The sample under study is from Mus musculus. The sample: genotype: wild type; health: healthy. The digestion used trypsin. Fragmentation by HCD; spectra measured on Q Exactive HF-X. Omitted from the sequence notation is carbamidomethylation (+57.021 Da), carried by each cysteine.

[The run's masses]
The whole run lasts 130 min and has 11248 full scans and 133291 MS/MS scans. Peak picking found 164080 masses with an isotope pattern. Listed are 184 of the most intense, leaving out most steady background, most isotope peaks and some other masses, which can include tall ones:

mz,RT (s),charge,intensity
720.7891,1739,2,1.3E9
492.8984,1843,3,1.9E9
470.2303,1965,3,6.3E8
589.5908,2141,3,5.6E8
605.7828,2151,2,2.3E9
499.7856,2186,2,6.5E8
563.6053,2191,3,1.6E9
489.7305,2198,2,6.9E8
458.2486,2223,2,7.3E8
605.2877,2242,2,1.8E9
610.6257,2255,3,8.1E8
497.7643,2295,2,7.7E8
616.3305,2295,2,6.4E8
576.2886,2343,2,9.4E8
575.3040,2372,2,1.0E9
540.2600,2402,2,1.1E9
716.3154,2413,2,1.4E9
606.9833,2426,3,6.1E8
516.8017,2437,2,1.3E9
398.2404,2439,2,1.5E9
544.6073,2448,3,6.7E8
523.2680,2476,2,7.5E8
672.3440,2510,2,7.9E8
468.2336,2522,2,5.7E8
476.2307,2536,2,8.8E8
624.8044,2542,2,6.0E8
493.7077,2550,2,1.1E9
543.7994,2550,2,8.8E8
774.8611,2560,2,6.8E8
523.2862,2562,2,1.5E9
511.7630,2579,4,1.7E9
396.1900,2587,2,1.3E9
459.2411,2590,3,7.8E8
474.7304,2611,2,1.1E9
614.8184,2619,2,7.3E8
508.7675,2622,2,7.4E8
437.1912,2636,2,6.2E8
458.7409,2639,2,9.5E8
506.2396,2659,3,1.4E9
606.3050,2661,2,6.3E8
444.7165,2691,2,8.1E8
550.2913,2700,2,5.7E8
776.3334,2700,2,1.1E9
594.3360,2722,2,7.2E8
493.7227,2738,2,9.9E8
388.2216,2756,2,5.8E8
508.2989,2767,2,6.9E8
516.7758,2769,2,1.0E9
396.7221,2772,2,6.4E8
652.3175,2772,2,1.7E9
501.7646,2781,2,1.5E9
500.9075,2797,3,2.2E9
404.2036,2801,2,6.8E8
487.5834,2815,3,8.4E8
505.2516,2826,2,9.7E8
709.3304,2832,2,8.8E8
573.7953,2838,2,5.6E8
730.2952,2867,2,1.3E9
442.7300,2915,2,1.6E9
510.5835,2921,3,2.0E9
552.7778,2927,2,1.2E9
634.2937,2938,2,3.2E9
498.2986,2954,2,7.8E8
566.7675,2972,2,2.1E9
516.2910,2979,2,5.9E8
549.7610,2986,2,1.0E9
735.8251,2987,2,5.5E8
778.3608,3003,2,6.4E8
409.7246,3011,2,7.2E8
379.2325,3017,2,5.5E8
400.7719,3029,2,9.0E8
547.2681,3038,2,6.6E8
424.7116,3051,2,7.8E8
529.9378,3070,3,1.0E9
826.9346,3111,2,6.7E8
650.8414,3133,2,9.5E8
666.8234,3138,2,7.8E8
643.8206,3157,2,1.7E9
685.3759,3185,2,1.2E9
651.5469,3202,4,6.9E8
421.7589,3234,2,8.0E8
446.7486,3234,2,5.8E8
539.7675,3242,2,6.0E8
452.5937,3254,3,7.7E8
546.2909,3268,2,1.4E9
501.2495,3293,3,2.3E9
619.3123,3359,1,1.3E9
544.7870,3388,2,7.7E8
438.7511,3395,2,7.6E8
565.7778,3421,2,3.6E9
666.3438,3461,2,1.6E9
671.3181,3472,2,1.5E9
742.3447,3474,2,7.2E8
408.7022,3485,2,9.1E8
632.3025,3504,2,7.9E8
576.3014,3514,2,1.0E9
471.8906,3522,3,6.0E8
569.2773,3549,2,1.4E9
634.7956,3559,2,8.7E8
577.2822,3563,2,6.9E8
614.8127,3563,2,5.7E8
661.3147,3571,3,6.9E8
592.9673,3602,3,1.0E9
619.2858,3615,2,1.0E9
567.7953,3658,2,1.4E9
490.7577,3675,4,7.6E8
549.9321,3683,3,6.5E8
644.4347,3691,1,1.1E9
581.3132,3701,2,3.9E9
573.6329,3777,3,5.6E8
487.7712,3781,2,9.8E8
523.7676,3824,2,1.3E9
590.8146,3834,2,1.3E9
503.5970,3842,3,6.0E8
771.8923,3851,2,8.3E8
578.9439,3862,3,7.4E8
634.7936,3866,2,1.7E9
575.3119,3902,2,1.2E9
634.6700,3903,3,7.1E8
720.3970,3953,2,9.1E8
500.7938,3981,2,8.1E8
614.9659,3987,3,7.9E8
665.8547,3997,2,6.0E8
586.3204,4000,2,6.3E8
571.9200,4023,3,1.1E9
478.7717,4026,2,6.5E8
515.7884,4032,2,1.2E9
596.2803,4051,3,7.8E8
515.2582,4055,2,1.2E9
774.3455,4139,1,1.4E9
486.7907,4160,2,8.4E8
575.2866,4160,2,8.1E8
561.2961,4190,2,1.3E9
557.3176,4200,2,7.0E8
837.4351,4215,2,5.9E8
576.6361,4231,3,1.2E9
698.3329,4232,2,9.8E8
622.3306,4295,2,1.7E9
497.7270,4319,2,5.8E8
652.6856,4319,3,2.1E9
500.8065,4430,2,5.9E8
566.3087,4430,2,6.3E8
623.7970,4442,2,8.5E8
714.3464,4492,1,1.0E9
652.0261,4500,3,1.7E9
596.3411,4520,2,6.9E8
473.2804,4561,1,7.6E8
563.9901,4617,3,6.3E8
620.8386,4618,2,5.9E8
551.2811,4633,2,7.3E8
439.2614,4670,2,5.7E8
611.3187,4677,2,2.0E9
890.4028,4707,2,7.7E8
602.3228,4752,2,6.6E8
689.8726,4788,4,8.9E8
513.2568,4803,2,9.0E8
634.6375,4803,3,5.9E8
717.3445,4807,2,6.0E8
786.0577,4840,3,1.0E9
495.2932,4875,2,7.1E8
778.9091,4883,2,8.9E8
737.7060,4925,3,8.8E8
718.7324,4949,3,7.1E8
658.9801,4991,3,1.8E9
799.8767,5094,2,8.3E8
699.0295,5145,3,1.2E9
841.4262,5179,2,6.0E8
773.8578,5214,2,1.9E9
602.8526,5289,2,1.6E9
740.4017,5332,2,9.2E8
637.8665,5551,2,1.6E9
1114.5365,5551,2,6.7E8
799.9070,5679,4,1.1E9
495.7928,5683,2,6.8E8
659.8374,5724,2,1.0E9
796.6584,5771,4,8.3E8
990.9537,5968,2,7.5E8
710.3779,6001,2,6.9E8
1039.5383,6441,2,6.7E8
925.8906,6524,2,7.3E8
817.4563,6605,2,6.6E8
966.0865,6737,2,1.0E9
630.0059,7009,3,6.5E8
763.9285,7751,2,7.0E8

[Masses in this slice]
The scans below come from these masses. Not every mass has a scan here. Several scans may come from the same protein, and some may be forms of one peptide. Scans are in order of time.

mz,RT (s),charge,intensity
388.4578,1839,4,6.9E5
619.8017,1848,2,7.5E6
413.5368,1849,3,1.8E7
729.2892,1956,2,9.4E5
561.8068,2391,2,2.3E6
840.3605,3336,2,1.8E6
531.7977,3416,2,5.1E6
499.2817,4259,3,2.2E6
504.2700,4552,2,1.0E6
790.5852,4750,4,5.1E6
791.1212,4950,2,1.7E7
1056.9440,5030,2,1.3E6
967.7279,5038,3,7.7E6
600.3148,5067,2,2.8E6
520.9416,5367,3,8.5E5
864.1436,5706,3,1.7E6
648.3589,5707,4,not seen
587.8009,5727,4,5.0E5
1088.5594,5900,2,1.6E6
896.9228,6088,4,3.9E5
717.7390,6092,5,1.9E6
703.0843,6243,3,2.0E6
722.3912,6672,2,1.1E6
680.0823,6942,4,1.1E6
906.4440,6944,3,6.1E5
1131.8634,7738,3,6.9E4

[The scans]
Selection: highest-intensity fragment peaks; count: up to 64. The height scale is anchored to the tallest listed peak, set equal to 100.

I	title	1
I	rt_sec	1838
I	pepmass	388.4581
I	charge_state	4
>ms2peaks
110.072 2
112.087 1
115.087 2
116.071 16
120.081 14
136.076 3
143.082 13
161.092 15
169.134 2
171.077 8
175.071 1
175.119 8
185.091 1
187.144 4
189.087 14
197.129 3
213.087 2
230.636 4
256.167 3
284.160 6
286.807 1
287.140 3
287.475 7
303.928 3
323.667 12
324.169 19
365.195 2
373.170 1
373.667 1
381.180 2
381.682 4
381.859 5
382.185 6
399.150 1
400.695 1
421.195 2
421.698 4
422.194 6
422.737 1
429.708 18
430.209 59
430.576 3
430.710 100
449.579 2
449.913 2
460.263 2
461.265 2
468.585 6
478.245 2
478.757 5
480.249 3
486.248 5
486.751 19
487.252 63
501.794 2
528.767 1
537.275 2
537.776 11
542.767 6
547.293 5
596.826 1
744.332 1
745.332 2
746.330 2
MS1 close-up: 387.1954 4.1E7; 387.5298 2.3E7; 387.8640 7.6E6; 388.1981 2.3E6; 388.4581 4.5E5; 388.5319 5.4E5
Fragment ions:
- b8^2+, 430.710
- imm. F, 120.081
- y1, 175.119
- b8^3+, 287.475
- y12^3+, 468.585
- b8-17^2+, 422.194
- y8^2+, 547.293
- y7^2+, 478.757
- b8-18^2+, 421.698
- y10^3+, 430.576
- imm. H, 110.072
- y11^3+ isotope, 449.913
- y11^3+, 449.579
- y8^3+, 365.195
- y9^2+, 596.826
- imm. R-17, 112.087
Rank 1: FGGPVHHQAQR(+14.02)FR (70%) or another sequence or form (30%)
Source protein: ELAV-like protein 1 (Elavl1, P70372), if the peptide is right

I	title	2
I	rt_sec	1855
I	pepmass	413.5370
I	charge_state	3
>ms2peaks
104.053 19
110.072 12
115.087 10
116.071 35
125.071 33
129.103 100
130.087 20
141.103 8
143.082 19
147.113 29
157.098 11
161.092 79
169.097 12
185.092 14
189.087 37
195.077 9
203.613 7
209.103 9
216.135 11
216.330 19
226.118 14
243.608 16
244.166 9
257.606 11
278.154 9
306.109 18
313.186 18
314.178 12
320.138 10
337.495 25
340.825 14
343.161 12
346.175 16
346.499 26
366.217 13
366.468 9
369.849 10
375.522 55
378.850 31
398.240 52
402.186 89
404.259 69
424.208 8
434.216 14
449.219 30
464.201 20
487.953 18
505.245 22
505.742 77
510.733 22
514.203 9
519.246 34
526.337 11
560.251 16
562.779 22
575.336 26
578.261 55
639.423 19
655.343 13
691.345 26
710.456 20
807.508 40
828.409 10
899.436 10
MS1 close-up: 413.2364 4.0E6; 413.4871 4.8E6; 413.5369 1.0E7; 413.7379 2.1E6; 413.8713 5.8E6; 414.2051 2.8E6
Fragment ions:
- y1-18, 129.103
- y9-17^2+, 505.742
- y5, 578.261
- y10^3+, 375.522
- y4, 449.219
- y1, 147.113
- y6, 691.345
- y10^2+, 562.779
- y9-18^2+, 505.245
- y1-17, 130.087
- imm. M, 104.053
- y5-18, 560.251
- y6^2+, 346.175
- internal PQAH, 434.216
- imm. H, 110.072
- y7, 828.409
- y8, 899.436
- y2, 278.154
- b2-17, 195.077
- b8^2+, 424.208
Rank 1: NPQAHIEGNMK (99%)
Source protein: GDP-mannose 4,6 dehydratase (Gmds, Q8K0C9)
Likely interfering peptide: TSPSKPSSAPALKPGPK, charge 4, m/z 413.24; its peaks: b2 189.087, y2 244.166, y4 398.240, y5 526.337, y6 639.423, y7 710.456, y8 807.508

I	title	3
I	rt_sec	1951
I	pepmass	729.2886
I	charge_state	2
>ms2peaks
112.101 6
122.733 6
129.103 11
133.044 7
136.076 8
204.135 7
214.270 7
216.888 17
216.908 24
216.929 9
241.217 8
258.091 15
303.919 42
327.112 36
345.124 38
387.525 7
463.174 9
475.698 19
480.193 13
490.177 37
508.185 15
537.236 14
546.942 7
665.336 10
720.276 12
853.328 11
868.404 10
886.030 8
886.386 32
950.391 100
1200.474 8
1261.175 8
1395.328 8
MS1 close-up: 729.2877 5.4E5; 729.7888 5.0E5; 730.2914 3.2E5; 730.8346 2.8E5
Fragment ions:
- y10, 950.391
- b3, 345.124
- b4-18, 490.177
- b3-18, 327.112
- y10-64, 886.386
- y10^2+, 475.698
- b4, 508.185
- b2, 258.091
- y5, 537.236
- a4, 480.193
- prec-18^2+, 720.276
- y1-18, 129.103
- y9, 853.328
- imm. Y, 136.076
- y12, 1200.474
- y2, 204.135
- a1, 133.044
Rank 1: CPSYPGSGDGEM(+15.99)GK (90%)
Source protein: GDP-mannose 4,6 dehydratase (Gmds, Q8K0C9)

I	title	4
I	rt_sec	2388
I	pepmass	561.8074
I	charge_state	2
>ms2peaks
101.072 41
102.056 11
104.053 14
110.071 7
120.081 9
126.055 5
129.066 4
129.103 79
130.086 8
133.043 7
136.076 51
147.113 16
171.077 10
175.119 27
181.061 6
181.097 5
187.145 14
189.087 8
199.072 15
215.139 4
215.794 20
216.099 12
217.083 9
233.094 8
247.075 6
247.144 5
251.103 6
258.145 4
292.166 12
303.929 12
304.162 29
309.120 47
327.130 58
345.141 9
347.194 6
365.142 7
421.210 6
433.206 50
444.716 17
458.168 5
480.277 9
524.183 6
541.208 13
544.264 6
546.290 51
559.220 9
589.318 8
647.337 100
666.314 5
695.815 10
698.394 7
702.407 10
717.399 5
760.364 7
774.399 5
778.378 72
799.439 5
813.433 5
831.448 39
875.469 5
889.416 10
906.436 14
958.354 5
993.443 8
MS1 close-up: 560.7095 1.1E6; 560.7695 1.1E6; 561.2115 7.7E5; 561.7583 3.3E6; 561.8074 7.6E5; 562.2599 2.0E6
Fragment ions:
- y1-18, 129.103
- imm. Y, 136.076
- y7, 831.448
- y1, 147.113
- b2, 292.166
- imm. E, 102.056
- y6, 702.407
- y8^2+, 480.277
- y5, 589.318
- y1-17, 130.086
- y3, 347.194
- b3, 421.210
- y7-18, 813.433
- y2-18, 258.145
Rank 1: YKEIIEAEK (99%)
Source protein: Integrin alpha-9 (Itga9, B8JK39)
Likely interfering peptide: ESQMTIEER, charge 2, m/z 561.76; its peaks: y1 175.119, b2 217.083, y2 304.162, b3 345.141, y3 433.206, y4 546.290, y5 647.337, y6 778.378, y7 906.436

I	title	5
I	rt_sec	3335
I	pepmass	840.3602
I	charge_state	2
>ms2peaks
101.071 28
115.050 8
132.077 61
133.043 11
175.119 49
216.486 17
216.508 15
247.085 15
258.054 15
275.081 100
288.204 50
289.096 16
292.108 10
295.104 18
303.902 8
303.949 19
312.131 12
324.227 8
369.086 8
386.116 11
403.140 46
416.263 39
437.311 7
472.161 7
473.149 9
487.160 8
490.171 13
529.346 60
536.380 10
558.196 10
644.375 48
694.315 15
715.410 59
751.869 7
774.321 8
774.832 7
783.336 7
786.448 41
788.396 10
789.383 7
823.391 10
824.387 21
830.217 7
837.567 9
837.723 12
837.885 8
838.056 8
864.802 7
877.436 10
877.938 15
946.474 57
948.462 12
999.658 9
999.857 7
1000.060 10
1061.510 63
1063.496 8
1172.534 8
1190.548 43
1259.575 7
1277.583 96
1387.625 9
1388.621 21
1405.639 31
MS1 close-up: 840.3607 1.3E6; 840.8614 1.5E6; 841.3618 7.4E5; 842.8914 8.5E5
Fragment ions:
- b2, 275.081
- y11, 1277.583
- y9, 1061.510
- y4, 529.346
- y6, 715.410
- y8, 946.474
- y2, 288.204
- y1, 175.119
- y5, 644.375
- b3, 403.140
- y10, 1190.548
- y7, 786.448
- y3, 416.263
- y12, 1405.639
- imm. Q, 101.071
- y12-17, 1388.621
- internal CQ, 289.096
- a2, 247.085
- y12-18^2+, 694.315
- b2-17, 258.054
- b4, 490.171
- imm. C(cam), 133.043
- b3-17, 386.116
- b4-17, 473.149
- y12-18, 1387.625
- y10-18, 1172.534
- y13-17^2+, 774.832
- b4-18, 472.161
- y13^2+, 783.336
- y11-18, 1259.575
Rank 1: NCQSEDCAADLQLR (99%)
Source protein: Integrin alpha-9 (Itga9, B8JK39)

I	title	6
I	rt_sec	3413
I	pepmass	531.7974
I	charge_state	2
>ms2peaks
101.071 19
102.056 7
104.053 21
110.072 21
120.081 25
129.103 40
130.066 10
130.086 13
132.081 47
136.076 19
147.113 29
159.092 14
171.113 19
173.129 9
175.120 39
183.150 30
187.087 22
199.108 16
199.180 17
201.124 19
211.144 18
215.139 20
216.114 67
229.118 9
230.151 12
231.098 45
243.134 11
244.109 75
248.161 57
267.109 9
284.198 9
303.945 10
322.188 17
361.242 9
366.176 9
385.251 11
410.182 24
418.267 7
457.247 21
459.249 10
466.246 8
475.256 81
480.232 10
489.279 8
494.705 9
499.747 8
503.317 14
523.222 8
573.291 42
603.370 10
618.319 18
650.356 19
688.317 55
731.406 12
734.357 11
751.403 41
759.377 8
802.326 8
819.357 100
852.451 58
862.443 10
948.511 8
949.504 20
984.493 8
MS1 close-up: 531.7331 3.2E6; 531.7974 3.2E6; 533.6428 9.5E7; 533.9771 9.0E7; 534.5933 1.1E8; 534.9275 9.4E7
Fragment ions:
- y9^2+, 475.256
- y8, 852.451
- y2, 248.161
- y7, 751.403
- y1-18, 129.103
- a2, 183.150
- y1, 147.113
- imm. M, 104.053
- y9, 949.504
- y6, 650.356
- b2, 211.144
- y1-17, 130.086
- y2-18, 230.151
- y3, 361.242
- a3, 284.198
- y9-18^2+, 466.246
Rank 1: LPTTGMTITK (99%)
Source protein: Rho guanine nucleotide exchange factor 7 (Arhgef7, Q9ES28)
Likely interfering peptide: GWMDNHFR, charge 2, m/z 531.73; its peaks: y1 175.120, b2 244.109, y2 322.188, y3 459.249, y4 573.291, y5 688.317, y6 819.357

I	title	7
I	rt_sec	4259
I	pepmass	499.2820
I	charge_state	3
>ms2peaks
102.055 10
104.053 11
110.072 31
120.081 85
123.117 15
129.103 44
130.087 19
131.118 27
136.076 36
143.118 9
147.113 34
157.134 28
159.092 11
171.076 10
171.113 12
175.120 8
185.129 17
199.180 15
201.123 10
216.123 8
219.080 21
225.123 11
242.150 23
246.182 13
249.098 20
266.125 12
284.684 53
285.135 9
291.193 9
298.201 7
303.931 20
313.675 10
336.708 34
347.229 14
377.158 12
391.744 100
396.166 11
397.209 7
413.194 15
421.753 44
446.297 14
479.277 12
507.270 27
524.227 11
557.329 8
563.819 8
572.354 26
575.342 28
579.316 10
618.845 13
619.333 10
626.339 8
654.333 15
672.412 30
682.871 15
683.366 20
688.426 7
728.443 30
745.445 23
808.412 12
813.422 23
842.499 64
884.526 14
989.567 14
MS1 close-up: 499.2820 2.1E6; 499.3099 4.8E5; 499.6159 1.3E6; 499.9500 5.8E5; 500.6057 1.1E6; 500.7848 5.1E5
Fragment ions:
- imm. F, 120.081
- y8, 842.499
- y8^2+, 421.753
- y1-18, 129.103
- y1, 147.113
- imm. H, 110.072
- y5, 575.342
- b4, 507.270
- y7, 745.445
- b2, 242.150
- y12-17^2+, 683.366
- y1-17, 130.087
- b5, 654.333
- y12-18^2+, 682.871
- internal QHF, 413.194
- y4, 446.297
- y9, 989.567
- y3, 347.229
- y11-18^2+, 618.845
- y2, 246.182
- b7, 808.412
- internal GI, 171.113
- internal QH, 266.125
- a4, 479.277
- b2-17, 225.123
- internal VT, 201.123
- imm. E, 102.055
- y11-17^2+, 619.333
- internal GI-28, 143.118
- internal HF, 285.135
- y10^2+, 563.819
- a5, 626.339
- y5-18, 557.329
- y6, 688.426
- internal PGIE, 397.209
Rank 1: LQQHFPGIEVTVK (99%)
Source protein: Ribonuclease H2 subunit A (Rnaseh2a, Q9CWY8)

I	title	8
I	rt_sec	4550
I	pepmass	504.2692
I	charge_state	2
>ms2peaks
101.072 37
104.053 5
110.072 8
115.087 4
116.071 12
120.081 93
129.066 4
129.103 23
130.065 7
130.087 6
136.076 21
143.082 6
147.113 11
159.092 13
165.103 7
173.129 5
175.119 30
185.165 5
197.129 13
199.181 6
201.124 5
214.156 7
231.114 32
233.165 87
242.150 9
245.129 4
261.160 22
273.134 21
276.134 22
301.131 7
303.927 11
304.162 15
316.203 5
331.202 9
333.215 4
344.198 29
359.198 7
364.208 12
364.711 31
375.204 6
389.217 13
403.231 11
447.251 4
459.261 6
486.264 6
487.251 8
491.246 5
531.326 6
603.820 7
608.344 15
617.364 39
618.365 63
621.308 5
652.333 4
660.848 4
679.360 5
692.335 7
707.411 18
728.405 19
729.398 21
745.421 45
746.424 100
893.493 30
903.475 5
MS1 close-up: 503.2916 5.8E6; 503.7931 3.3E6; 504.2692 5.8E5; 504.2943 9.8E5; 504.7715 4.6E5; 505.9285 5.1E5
Fragment ions:
- imm. F, 120.081
- imm. Q, 101.072
- y7, 893.493
- y1-18, 129.103
- a2, 273.134
- y6, 707.411
- y5, 608.344
- imm. W, 159.092
- y1, 147.113
- b2, 301.131
- internal VFQ, 375.204
- y1-17, 130.087
- y7^2+, 447.251
- y3, 333.215
Rank 1: NWVFQVSK (99%)
Source protein: E3 ubiquitin-protein ligase HECTD1 (Hectd1, Q69ZR2)

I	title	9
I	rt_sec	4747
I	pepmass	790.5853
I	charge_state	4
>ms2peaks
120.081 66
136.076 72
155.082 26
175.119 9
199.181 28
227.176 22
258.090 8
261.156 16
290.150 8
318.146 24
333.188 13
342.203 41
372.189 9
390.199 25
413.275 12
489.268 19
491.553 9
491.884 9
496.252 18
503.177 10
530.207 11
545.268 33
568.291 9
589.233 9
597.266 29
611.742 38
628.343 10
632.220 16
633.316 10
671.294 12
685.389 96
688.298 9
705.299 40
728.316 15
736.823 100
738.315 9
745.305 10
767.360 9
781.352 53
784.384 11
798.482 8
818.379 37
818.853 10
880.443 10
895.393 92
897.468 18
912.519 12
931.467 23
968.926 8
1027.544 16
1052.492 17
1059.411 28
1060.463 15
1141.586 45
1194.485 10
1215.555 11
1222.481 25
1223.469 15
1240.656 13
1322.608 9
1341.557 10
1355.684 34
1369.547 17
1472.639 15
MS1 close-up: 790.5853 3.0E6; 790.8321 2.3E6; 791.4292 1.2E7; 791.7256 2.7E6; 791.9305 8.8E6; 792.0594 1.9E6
Fragment ions:
- y12^2+, 736.823
- y15^2+, 895.393
- imm. Y, 136.076
- imm. F, 120.081
- b9^2+, 611.742
- y15^3+, 597.266
- b8, 1059.411
- internal PG, 155.082
- b9, 1222.481
- internal PGY, 318.146
- y4, 496.252
- y9, 1052.492
- b10, 1369.547
- y12, 1472.639
- b5, 728.316
- y10, 1215.555
- b8^2+, 530.207
- y5, 633.316
- a10, 1341.557
- a9, 1194.485
- b4, 568.291
- y11^2+, 688.298
- y12^3+ isotope, 491.884
- y1, 175.119
- y12^3+, 491.553
- y16^2+, 968.926
- internal PC, 258.090
Rank 1: TRYFCCGNYFPGYPCYGTNFHGTYR at M+1 (99%)
Source protein: Keratin-associated protein 7-1 (Krtap7-1, Q9D3I6) (or a close relative), a common contaminant

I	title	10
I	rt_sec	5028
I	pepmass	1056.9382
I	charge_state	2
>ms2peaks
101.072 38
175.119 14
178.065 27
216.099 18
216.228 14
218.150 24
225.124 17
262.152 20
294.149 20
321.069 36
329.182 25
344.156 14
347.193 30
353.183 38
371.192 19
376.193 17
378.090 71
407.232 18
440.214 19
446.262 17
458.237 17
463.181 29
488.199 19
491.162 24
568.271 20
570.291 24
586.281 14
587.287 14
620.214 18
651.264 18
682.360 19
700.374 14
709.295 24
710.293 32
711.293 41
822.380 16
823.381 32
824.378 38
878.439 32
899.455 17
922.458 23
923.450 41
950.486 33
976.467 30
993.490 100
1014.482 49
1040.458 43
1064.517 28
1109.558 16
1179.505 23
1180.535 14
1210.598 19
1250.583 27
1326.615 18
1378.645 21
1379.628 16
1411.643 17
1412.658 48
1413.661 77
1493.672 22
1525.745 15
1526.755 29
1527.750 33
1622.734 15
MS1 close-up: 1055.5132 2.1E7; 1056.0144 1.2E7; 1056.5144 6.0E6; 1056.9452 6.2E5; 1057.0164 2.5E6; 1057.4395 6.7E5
Fragment ions:
- b3, 378.090
- b2, 321.069
- y8, 878.439
- y3, 347.193
- y9, 1064.517
- y11, 1250.583
- y3-18, 329.182
- y2, 218.150
- y14, 1493.672
- y13, 1378.645
- b5, 620.214
- y4, 446.262
Rank 1: CCGLEN(+0.98)GAADWGNNFVEAK (95%)
Source protein: Tetraspanin-8 (Tspan8, Q8R3G9)

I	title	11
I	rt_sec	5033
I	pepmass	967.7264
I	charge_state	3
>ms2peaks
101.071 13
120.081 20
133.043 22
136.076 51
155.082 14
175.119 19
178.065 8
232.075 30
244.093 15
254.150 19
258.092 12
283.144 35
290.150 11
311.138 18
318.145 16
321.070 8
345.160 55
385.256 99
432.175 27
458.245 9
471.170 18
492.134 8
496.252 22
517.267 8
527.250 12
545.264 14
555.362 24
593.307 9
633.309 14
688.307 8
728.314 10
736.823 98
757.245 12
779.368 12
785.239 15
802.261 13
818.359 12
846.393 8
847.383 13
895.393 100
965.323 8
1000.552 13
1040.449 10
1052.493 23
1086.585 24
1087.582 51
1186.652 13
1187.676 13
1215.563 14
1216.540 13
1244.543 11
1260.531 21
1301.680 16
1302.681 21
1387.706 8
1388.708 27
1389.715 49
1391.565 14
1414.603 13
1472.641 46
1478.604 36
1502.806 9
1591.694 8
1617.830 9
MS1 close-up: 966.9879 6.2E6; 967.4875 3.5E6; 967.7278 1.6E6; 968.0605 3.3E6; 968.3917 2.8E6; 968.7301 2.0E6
Fragment ions:
- y15^2+, 895.393
- y12^2+, 736.823
- imm. Y, 136.076
- y12, 1472.641
- a2, 283.144
- y9, 1052.493
- y4, 496.252
- imm. C(cam), 133.043
- imm. F, 120.081
- y1, 175.119
- b2, 311.138
- b3, 471.170
- internal PGY, 318.145
- b6-17, 785.239
- y5, 633.309
- y10, 1215.563
- b6, 802.261
- y13^2+, 818.359
- y12-17^2+, 728.314
- internal CCGN, 492.134
- b7, 965.323
Rank 1: YFCCGNYFPGYPCYGTNFHGTYR (99%)
Source protein: Keratin-associated protein 7-1 (Krtap7-1, Q9D3I6) (or a close relative), a common contaminant
Likely interfering peptide: STQDLSDVSTDEVGIPLR, charge 2, m/z 966.48; its peaks: y3 385.256, b4 432.175, y5 555.362, y10 1086.585, y13 1387.706

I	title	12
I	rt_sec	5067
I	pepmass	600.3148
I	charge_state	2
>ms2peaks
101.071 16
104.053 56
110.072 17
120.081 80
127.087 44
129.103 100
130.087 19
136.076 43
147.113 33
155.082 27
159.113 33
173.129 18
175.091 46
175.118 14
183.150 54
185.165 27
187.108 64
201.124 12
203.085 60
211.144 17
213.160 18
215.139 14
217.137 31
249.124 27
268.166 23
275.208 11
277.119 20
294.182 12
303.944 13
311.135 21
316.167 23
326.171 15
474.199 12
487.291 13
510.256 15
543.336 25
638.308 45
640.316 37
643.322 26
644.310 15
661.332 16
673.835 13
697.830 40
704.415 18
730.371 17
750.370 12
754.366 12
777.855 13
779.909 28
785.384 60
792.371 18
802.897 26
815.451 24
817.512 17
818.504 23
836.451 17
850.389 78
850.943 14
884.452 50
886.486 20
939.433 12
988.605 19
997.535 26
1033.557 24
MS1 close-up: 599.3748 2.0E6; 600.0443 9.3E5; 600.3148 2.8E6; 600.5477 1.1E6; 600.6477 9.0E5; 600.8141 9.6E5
Fragment ions:
- y1-18, 129.103
- imm. F, 120.081
- b2, 203.085
- y6, 785.384
- imm. M, 104.053
- y7, 884.452
- a2, 175.091
- y5, 638.308
- y1, 147.113
- y8, 997.535
- b3, 316.167
- y1-17, 130.087
- imm. Q, 101.071
- y4, 510.256
- y2, 294.182
Rank 1: AMIVFQSEFK (90%)
Source protein: Tetraspanin-8 (Tspan8, Q8R3G9)

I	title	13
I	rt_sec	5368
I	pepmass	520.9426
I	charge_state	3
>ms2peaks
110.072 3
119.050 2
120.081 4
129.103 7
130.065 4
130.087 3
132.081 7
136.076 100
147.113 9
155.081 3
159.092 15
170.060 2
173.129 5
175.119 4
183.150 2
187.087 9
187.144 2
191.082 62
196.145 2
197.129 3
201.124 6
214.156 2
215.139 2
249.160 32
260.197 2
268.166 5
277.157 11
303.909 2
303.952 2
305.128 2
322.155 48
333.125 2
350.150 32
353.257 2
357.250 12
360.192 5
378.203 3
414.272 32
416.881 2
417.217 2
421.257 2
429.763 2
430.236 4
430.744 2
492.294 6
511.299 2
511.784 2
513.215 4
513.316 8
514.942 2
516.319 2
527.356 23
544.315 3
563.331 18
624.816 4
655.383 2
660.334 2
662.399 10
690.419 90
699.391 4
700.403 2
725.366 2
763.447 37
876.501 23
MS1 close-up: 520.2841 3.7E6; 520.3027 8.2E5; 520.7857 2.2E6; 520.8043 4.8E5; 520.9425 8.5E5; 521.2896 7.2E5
Fragment ions:
- imm. W, 159.092
- y4, 513.316
- y1, 175.119
- y5, 699.391
- y9^2+, 624.816
- imm. H, 110.072
- y10^2+, 660.334
- b6, 725.366
- a2, 214.156
- y9^3+ isotope, 417.217
- y9^3+, 416.881
- prec-18^3+, 514.942
Rank 1: QIAPEWHWPQLR (90%)
Source protein: Diphosphomevalonate decarboxylase (Mvd, Q99JF5)
Likely interfering peptide: YWYLGPLK, charge 2, m/z 520.28; its peaks: y1 147.113, y2 260.197, b2 350.150, y3 357.250, y4 414.272, b3 513.215, y5 527.356, y6 690.419, y7 876.501

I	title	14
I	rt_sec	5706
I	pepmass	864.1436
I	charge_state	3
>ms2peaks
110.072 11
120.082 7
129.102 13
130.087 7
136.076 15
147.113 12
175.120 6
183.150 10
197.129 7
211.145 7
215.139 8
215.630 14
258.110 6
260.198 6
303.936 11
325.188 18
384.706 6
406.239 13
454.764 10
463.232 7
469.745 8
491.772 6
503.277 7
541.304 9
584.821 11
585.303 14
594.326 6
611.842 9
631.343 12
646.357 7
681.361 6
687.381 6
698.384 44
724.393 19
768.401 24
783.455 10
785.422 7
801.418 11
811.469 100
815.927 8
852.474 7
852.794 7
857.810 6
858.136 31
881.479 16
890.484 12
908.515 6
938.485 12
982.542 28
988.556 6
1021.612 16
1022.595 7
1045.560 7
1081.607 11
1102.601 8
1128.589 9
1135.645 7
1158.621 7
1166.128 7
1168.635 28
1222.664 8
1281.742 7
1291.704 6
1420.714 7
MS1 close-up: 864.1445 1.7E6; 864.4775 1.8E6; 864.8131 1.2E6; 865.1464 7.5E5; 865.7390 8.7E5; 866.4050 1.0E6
Fragment ions:
- b7, 811.469
- b6, 698.384
- prec-18^3+, 858.136
- y8, 982.542
- y10, 1168.635
- y6, 768.401
- internal PIN, 325.188
- y7, 881.479
- b9, 1021.612
- b5, 585.303
- y1-18, 129.102
- b7^2+, 406.239
- y5, 631.343
- y16^2+, 890.484
- y1, 147.113
- imm. H, 110.072
- y9, 1081.607
- y10^2+, 584.821
- b8^2+, 454.764
- internal LP-28, 183.150
- y9^2+, 541.304
- b11^2+, 611.842
- internal TL, 215.139
- b11, 1222.664
- y11, 1281.742
- internal LP, 211.145
- b21^2+, 1166.128
- y1-17, 130.087
- b10, 1135.645
- y4, 503.277
- y14^2+, 785.422
- internal TL-18, 197.129
- b12-18^2+, 646.357
- y2, 260.198
- y6^2+, 384.706
- y8^2+, 491.772
- b12-18, 1291.704
- b6-17, 681.361
- b8, 908.515
Rank 1: RDEALILPINSSLSVTLHQDQLK (99%)
Source protein: Diphosphomevalonate decarboxylase (Mvd, Q99JF5)

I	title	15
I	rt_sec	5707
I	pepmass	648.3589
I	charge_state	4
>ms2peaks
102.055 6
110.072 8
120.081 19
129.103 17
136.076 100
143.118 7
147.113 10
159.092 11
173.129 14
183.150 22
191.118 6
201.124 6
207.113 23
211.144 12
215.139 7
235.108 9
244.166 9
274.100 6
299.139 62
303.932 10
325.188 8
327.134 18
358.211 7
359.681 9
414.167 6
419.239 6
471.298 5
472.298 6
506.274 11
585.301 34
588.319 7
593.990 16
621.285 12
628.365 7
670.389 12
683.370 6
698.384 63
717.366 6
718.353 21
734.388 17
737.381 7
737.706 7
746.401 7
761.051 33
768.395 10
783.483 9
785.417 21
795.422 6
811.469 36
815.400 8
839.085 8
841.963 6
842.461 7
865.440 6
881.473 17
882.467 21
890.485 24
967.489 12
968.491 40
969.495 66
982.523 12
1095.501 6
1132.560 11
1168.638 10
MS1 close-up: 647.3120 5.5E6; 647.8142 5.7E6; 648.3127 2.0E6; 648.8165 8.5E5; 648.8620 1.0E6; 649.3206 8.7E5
The same neutral mass as scan 14, in a different charge state and at about the same time. Recurring here: scan 14's b7, y1, y6, y7, y8, y10, y14^2+ and y16^2+.
Fragment ions:
- b6, 698.384
- b7, 811.469
- b5, 585.301
- y16^2+, 890.485
- y14^2+, 785.417
- y1-18, 129.103
- y7, 881.473
- y16^3+, 593.990
- y8, 982.523
- a6, 670.389
- y6, 768.395
- y10, 1168.638
- y1, 147.113
- imm. H, 110.072
- internal PIN, 325.188
- b14-18^2+, 746.401
- y15^2+ isotope, 842.461
- imm. E, 102.055
- y15^2+, 841.963
Rank 1: RDEALILPINSSLSVTLHQDQLK (90%)
Source protein: Diphosphomevalonate decarboxylase (Mvd, Q99JF5)

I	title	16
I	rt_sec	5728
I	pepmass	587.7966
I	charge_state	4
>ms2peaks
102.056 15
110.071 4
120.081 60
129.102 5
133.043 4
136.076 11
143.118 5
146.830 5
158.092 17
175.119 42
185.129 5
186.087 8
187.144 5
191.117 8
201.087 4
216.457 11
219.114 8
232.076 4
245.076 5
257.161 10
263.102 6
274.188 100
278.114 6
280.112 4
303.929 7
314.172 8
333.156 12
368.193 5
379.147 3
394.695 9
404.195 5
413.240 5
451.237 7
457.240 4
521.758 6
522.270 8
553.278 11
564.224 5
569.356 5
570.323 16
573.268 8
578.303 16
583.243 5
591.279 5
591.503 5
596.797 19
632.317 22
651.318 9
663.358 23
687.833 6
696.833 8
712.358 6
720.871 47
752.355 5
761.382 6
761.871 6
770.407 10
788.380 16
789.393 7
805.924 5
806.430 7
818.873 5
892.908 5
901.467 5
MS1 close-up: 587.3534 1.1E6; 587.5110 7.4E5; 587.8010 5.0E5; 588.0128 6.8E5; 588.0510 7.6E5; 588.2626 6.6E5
Fragment ions:
- imm. F, 120.081
- y12^2+, 720.871
- y1, 175.119
- y11^2+, 663.358
- y1-17, 158.092
- y9^2+, 578.303
- a1, 102.056
- imm. Y, 136.076
- y13^2+, 770.407
- b5-18, 573.268
- y14^2+ isotope, 806.430
- y8^2+, 521.758
- y12-17^2+, 712.358
- y14^2+, 805.924
- b5, 591.279
- imm. H, 110.071
- b2, 201.087
Rank 1: EAYNLFAVN(+0.98)GILFNHESPRR (90%)
Source protein: GDP-mannose 4,6 dehydratase (Gmds, Q8K0C9)

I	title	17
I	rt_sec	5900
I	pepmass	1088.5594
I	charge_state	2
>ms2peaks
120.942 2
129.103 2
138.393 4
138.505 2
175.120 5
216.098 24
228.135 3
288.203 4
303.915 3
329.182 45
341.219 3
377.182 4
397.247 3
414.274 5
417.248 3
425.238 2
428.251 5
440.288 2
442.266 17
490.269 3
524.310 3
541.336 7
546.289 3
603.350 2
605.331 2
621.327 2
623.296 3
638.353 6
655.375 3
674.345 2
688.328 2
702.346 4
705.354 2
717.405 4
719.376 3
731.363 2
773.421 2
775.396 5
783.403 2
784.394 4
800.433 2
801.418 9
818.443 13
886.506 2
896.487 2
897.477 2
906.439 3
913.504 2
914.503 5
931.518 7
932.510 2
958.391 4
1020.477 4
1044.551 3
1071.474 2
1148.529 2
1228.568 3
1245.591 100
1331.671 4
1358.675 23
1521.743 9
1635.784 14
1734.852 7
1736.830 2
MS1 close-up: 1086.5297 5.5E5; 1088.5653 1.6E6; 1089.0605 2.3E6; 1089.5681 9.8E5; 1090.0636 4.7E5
Fragment ions:
- y10, 1245.591
- b3, 329.182
- b2, 216.098
- y11, 1358.675
- b4, 442.266
- y13, 1635.784
- b7, 818.443
- b7-17, 801.418
- y12, 1521.743
- b8, 931.518
- y14, 1734.852
- b5, 541.336
- b6-17, 638.353
- b8-17, 914.503
- y6, 775.396
- a4, 414.274
- y1, 175.120
- internal VNY, 377.182
- y2, 288.203
- y8, 1020.477
- y10-17, 1228.568
- internal IVNY, 490.269
- b6, 655.375
- y10^2+, 623.296
- y3, 417.248
- internal NLI, 341.219
- y4, 546.289
- y7, 906.439
- internal NL, 228.135
- b5-17, 524.310
- b7-18, 800.433
- y5, 674.345
- y9, 1148.529
- b4-17, 425.238
- internal NLIV, 440.288
Rank 1: TNLIVNYLPQNMTQEELR (99%)
Source protein: ELAV-like protein 1 (Elavl1, P70372)

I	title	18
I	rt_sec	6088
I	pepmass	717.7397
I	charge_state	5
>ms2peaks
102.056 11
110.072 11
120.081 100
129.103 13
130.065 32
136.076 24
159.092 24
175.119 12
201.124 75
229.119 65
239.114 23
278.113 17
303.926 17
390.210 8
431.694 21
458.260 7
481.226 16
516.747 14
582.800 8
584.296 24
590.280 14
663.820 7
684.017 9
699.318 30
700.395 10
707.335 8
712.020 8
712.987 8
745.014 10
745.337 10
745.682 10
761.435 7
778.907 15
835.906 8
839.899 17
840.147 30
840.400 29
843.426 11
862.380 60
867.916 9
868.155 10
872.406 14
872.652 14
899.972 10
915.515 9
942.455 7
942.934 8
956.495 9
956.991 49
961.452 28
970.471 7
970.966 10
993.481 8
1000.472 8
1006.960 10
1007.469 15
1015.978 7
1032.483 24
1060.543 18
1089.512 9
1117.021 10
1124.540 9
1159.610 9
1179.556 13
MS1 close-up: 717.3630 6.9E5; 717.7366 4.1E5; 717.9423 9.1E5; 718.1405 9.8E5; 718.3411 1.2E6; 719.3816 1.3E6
Fragment ions:
- imm. F, 120.081
- a2, 201.124
- b2, 229.119
- y8, 862.380
- y7, 699.318
- y9, 961.452
- y10, 1032.483
- y6, 584.296
- imm. W, 159.092
- imm. Y, 136.076
- internal HT, 239.114
- y8^2+, 431.694
- y9^2+, 481.226
- y11^2+, 590.280
- y10^2+, 516.747
- y11, 1179.556
- y1, 175.119
- imm. E, 102.056
- imm. H, 110.072
- y20^3+, 745.014
- y20^2+, 1117.021
- b30^3+, 1089.512
- y4, 390.210
- b19^2+, 993.481
- y13^2+, 707.335
- y12^2+, 663.820
Rank 1: VEMEDAHTAVVGIPHGLDNWSFFAVYDGHAGSR (90%)
Source protein: Protein phosphatase 1B (Ppm1b, P36993)

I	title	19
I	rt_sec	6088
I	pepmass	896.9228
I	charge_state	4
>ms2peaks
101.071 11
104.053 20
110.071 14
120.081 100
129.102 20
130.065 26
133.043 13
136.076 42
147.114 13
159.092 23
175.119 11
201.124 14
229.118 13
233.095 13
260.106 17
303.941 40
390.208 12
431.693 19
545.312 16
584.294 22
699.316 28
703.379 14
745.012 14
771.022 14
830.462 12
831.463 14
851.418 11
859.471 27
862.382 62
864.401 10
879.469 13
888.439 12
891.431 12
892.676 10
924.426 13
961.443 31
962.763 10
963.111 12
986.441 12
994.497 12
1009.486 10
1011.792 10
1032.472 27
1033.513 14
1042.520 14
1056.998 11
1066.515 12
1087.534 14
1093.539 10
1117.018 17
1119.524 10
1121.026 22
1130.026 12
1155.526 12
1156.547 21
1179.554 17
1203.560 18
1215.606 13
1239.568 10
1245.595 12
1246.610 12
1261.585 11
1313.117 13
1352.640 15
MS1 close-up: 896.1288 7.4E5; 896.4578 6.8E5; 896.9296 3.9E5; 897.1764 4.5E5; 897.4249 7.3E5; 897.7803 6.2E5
The same neutral mass as scan 18, at another charge and at about the same time. Shared peaks include scan 18's y7, y8, y8^2+, y9, y10, y11, y20^2+ and y20^3+.
Fragment ions:
- imm. F, 120.081
- y8, 862.382
- imm. Y, 136.076
- y9, 961.443
- y7, 699.316
- y10, 1032.472
- imm. W, 159.092
- y6, 584.294
- b21-18^2+, 1121.026
- imm. M, 104.053
- y8^2+, 431.693
- b22^2+, 1203.560
- y20^2+, 1117.018
- y11, 1179.554
- b13, 1352.640
- y20^3+, 745.012
- imm. H, 110.071
- a2, 201.124
- b2, 229.118
- y25^3+, 891.431
- y28^3+, 994.497
- y4, 390.208
- b21^2+, 1130.026
- y1, 175.119
- y31^3+, 1119.524
- b12, 1239.568
- prec-17^4+, 892.676
Rank 1: VEMEDAHTAVVGIPHGLDNWSFFAVYDGHAGSR (90%)
Source protein: Protein phosphatase 1B (Ppm1b, P36993)

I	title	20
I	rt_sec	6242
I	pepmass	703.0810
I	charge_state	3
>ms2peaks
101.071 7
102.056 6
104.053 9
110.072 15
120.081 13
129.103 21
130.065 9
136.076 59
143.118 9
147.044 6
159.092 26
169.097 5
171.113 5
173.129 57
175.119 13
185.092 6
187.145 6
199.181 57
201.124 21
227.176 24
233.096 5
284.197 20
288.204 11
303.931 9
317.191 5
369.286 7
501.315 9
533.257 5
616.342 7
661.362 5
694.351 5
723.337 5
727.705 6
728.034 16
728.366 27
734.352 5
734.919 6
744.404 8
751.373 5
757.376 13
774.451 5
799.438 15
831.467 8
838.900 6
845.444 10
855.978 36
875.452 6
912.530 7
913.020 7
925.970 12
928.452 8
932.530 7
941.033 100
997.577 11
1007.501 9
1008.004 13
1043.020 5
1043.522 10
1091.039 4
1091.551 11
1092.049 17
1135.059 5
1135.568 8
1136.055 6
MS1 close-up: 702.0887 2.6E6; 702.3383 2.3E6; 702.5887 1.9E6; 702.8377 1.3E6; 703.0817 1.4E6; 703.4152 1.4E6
Fragment ions:
- y17^2+, 941.033
- a2, 199.181
- y15^2+, 855.978
- b2, 227.176
- b3, 284.197
- y14^2+, 799.438
- y1, 175.119
- y18^2+, 997.577
- y7, 845.444
- y4, 501.315
- y6, 744.404
- y5, 616.342
- y16^2+, 912.530
- imm. Q, 101.071
- imm. E, 102.056
- y13^2+, 734.919
Rank 1: LLGLLERPGLSLTQDVLNR (99%)
Source protein: Nondiscriminating glutamyl-tRNA synthetase EARS2, mitochondrial (Ears2, Q9CXJ1)

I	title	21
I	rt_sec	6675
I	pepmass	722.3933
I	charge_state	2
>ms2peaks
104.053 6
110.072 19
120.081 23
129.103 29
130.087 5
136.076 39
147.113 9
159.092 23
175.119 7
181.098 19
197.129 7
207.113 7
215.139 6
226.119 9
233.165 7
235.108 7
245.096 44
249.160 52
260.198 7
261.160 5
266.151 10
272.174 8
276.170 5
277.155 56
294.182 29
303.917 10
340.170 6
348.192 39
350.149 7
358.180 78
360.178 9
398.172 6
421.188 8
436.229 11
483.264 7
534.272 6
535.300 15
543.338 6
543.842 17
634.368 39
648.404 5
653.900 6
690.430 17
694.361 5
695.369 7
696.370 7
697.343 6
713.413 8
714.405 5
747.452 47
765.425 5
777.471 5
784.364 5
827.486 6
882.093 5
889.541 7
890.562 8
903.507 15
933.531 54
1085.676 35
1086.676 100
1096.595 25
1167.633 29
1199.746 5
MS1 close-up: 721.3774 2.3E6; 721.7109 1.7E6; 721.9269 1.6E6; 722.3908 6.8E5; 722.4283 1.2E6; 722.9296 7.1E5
Fragment ions:
- b2, 277.155
- y7, 933.531
- a2, 249.160
- y6, 747.452
- imm. Y, 136.076
- y5, 634.368
- b3, 348.192
- y9, 1167.633
- y8, 1096.595
- imm. W, 159.092
- imm. F, 120.081
- y4, 535.300
- y3, 436.229
- internal AYW, 421.188
- internal YA-28, 207.113
- y1, 175.119
- internal YA, 235.108
- internal YW, 350.149
- internal YAY, 398.172
- internal AYWI, 534.272
Rank 1: LYAYWIVVNFR (99%)
Source protein: GDP-mannose 4,6 dehydratase (Gmds, Q8K0C9)

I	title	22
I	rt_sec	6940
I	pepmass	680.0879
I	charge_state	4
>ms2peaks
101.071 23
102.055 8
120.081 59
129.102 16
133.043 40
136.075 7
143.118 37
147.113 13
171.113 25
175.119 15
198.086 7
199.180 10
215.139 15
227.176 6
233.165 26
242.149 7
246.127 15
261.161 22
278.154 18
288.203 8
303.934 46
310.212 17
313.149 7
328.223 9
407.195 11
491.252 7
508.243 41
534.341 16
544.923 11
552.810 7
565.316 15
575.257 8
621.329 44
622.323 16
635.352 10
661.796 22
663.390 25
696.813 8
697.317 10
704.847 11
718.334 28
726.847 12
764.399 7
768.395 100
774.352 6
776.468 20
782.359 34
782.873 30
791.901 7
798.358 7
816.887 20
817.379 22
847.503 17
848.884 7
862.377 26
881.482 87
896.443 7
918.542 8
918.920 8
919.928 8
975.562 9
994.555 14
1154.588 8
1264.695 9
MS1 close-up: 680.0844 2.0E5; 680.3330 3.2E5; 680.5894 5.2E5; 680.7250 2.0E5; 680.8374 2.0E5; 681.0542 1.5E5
Fragment ions:
- y6, 768.395
- y7, 881.482
- imm. F, 120.081
- y5, 621.329
- y4, 508.243
- imm. C(cam), 133.043
- a2, 143.118
- b13^2+, 782.359
- b12^2+, 718.334
- b14^2+, 862.377
- internal FL-28, 233.165
- b2, 171.113
- imm. Q, 101.071
- b11^2+, 661.796
- internal FL, 261.161
- y2, 278.154
- y1-18, 129.102
- y8, 994.555
- y1, 147.113
- y3, 407.195
- internal IL-28, 199.180
- y9, 1154.588
- imm. E, 102.055
- b14^3+, 575.257
- b15^2+, 918.920
- imm. Y, 136.075
- internal FITE, 491.252
- internal LQ, 242.149
- internal IL, 227.176
Rank 1: AVSENHKDYMFLQCILFITEMK (99%)
Source protein: Serine/threonine-protein phosphatase 2A activator (Ptpa, P58389)
Likely interfering peptide: LTLLGGPTPNTGAALEFVLR, charge 3, m/z 680.72; its peaks: y1 175.119, b2 215.139, y2 288.203, b3 328.223, y4 534.341, y6 776.468, y7 847.503, y8 918.542, y9 975.562, b14 1264.695

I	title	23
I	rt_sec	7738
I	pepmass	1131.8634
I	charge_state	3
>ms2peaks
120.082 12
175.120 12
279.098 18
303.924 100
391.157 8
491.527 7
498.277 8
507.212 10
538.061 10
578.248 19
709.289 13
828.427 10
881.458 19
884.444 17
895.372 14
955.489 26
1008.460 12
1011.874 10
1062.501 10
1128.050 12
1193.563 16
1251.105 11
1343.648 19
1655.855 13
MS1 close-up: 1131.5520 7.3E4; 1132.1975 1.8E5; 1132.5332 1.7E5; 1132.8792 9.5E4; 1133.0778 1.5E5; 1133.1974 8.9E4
Fragment ions:
- y9, 955.489
- b5, 578.248
- b2, 279.098
- y8, 884.444
- y21^2+, 1193.563
- b7, 895.372
- b6, 709.289
- y15, 1655.855
- y20^2+, 1128.050
- imm. F, 120.082
- b8, 1008.460
- y1, 175.120
- y15^2+, 828.427
- b4, 507.212
- y19-18^2+, 1062.501
- y4, 498.277
Rank 1: DYVEAMWLMLQNDEPEDFVIATGEVHSVR (90%)
Source protein: GDP-mannose 4,6 dehydratase (Gmds, Q8K0C9)

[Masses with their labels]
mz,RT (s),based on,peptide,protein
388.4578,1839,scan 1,FGGPVHHQAQR(+14.02)FR (uncertain),"Elavl1, if the peptide is right"
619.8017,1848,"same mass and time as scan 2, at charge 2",NPQAHIEGNMK,Gmds
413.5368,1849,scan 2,NPQAHIEGNMK,Gmds
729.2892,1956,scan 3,CPSYPGSGDGEM(+15.99)GK,Gmds
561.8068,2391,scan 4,YKEIIEAEK,Itga9
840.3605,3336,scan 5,NCQSEDCAADLQLR,Itga9
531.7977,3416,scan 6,LPTTGMTITK,Arhgef7
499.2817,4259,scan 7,LQQHFPGIEVTVK,Rnaseh2a
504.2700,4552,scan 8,NWVFQVSK,Hectd1
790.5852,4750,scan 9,TRYFCCGNYFPGYPCYGTNFHGTYR at M+1,"Krtap7-1 (or a close relative), a contaminant"
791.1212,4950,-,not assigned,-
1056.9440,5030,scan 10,CCGLEN(+0.98)GAADWGNNFVEAK,Tspan8
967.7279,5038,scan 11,YFCCGNYFPGYPCYGTNFHGTYR,"Krtap7-1 (or a close relative), a contaminant"
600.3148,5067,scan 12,AMIVFQSEFK,Tspan8
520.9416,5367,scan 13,QIAPEWHWPQLR,Mvd
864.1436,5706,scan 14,RDEALILPINSSLSVTLHQDQLK,Mvd
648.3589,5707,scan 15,RDEALILPINSSLSVTLHQDQLK,Mvd
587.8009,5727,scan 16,EAYNLFAVN(+0.98)GILFNHESPRR,Gmds
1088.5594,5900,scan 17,TNLIVNYLPQNMTQEELR,Elavl1
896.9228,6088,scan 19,VEMEDAHTAVVGIPHGLDNWSFFAVYDGHAGSR,Ppm1b
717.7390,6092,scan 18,VEMEDAHTAVVGIPHGLDNWSFFAVYDGHAGSR,Ppm1b
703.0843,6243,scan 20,LLGLLERPGLSLTQDVLNR,Ears2
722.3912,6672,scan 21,LYAYWIVVNFR,Gmds
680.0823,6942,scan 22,AVSENHKDYMFLQCILFITEMK,Ptpa
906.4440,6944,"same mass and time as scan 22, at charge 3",AVSENHKDYMFLQCILFITEMK,Ptpa
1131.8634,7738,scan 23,DYVEAMWLMLQNDEPEDFVIATGEVHSVR,Gmds

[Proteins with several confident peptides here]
- Scans 2, 3, 16, 21 and 23: 5 peptides of GDP-mannose 4,6 dehydratase (Gmds, Q8K0C9). These scans cover residues 8-21, 71-81, 184-214 and 254-282 of its 372 residues.
- Scans 4 and 5: 2 peptides of Integrin alpha-9 (Itga9, B8JK39). These scans cover residues 620-633 and 1012-1020 of its 1036 residues.
- Scans 9 and 11: 2 peptides of Keratin-associated protein 7-1 (Krtap7-1, Q9D3I6), a common contaminant. These scans cover residues 2-26 of its 87 residues.
- Scans 10 and 12: 2 peptides of Tetraspanin-8 (Tspan8, Q8R3G9). These scans cover residues 141-169 of its 235 residues.
- Scans 13, 14 and 15: 2 peptides of Diphosphomevalonate decarboxylase (Mvd, Q99JF5). These scans cover residues 28-50 and 186-197 of its 401 residues.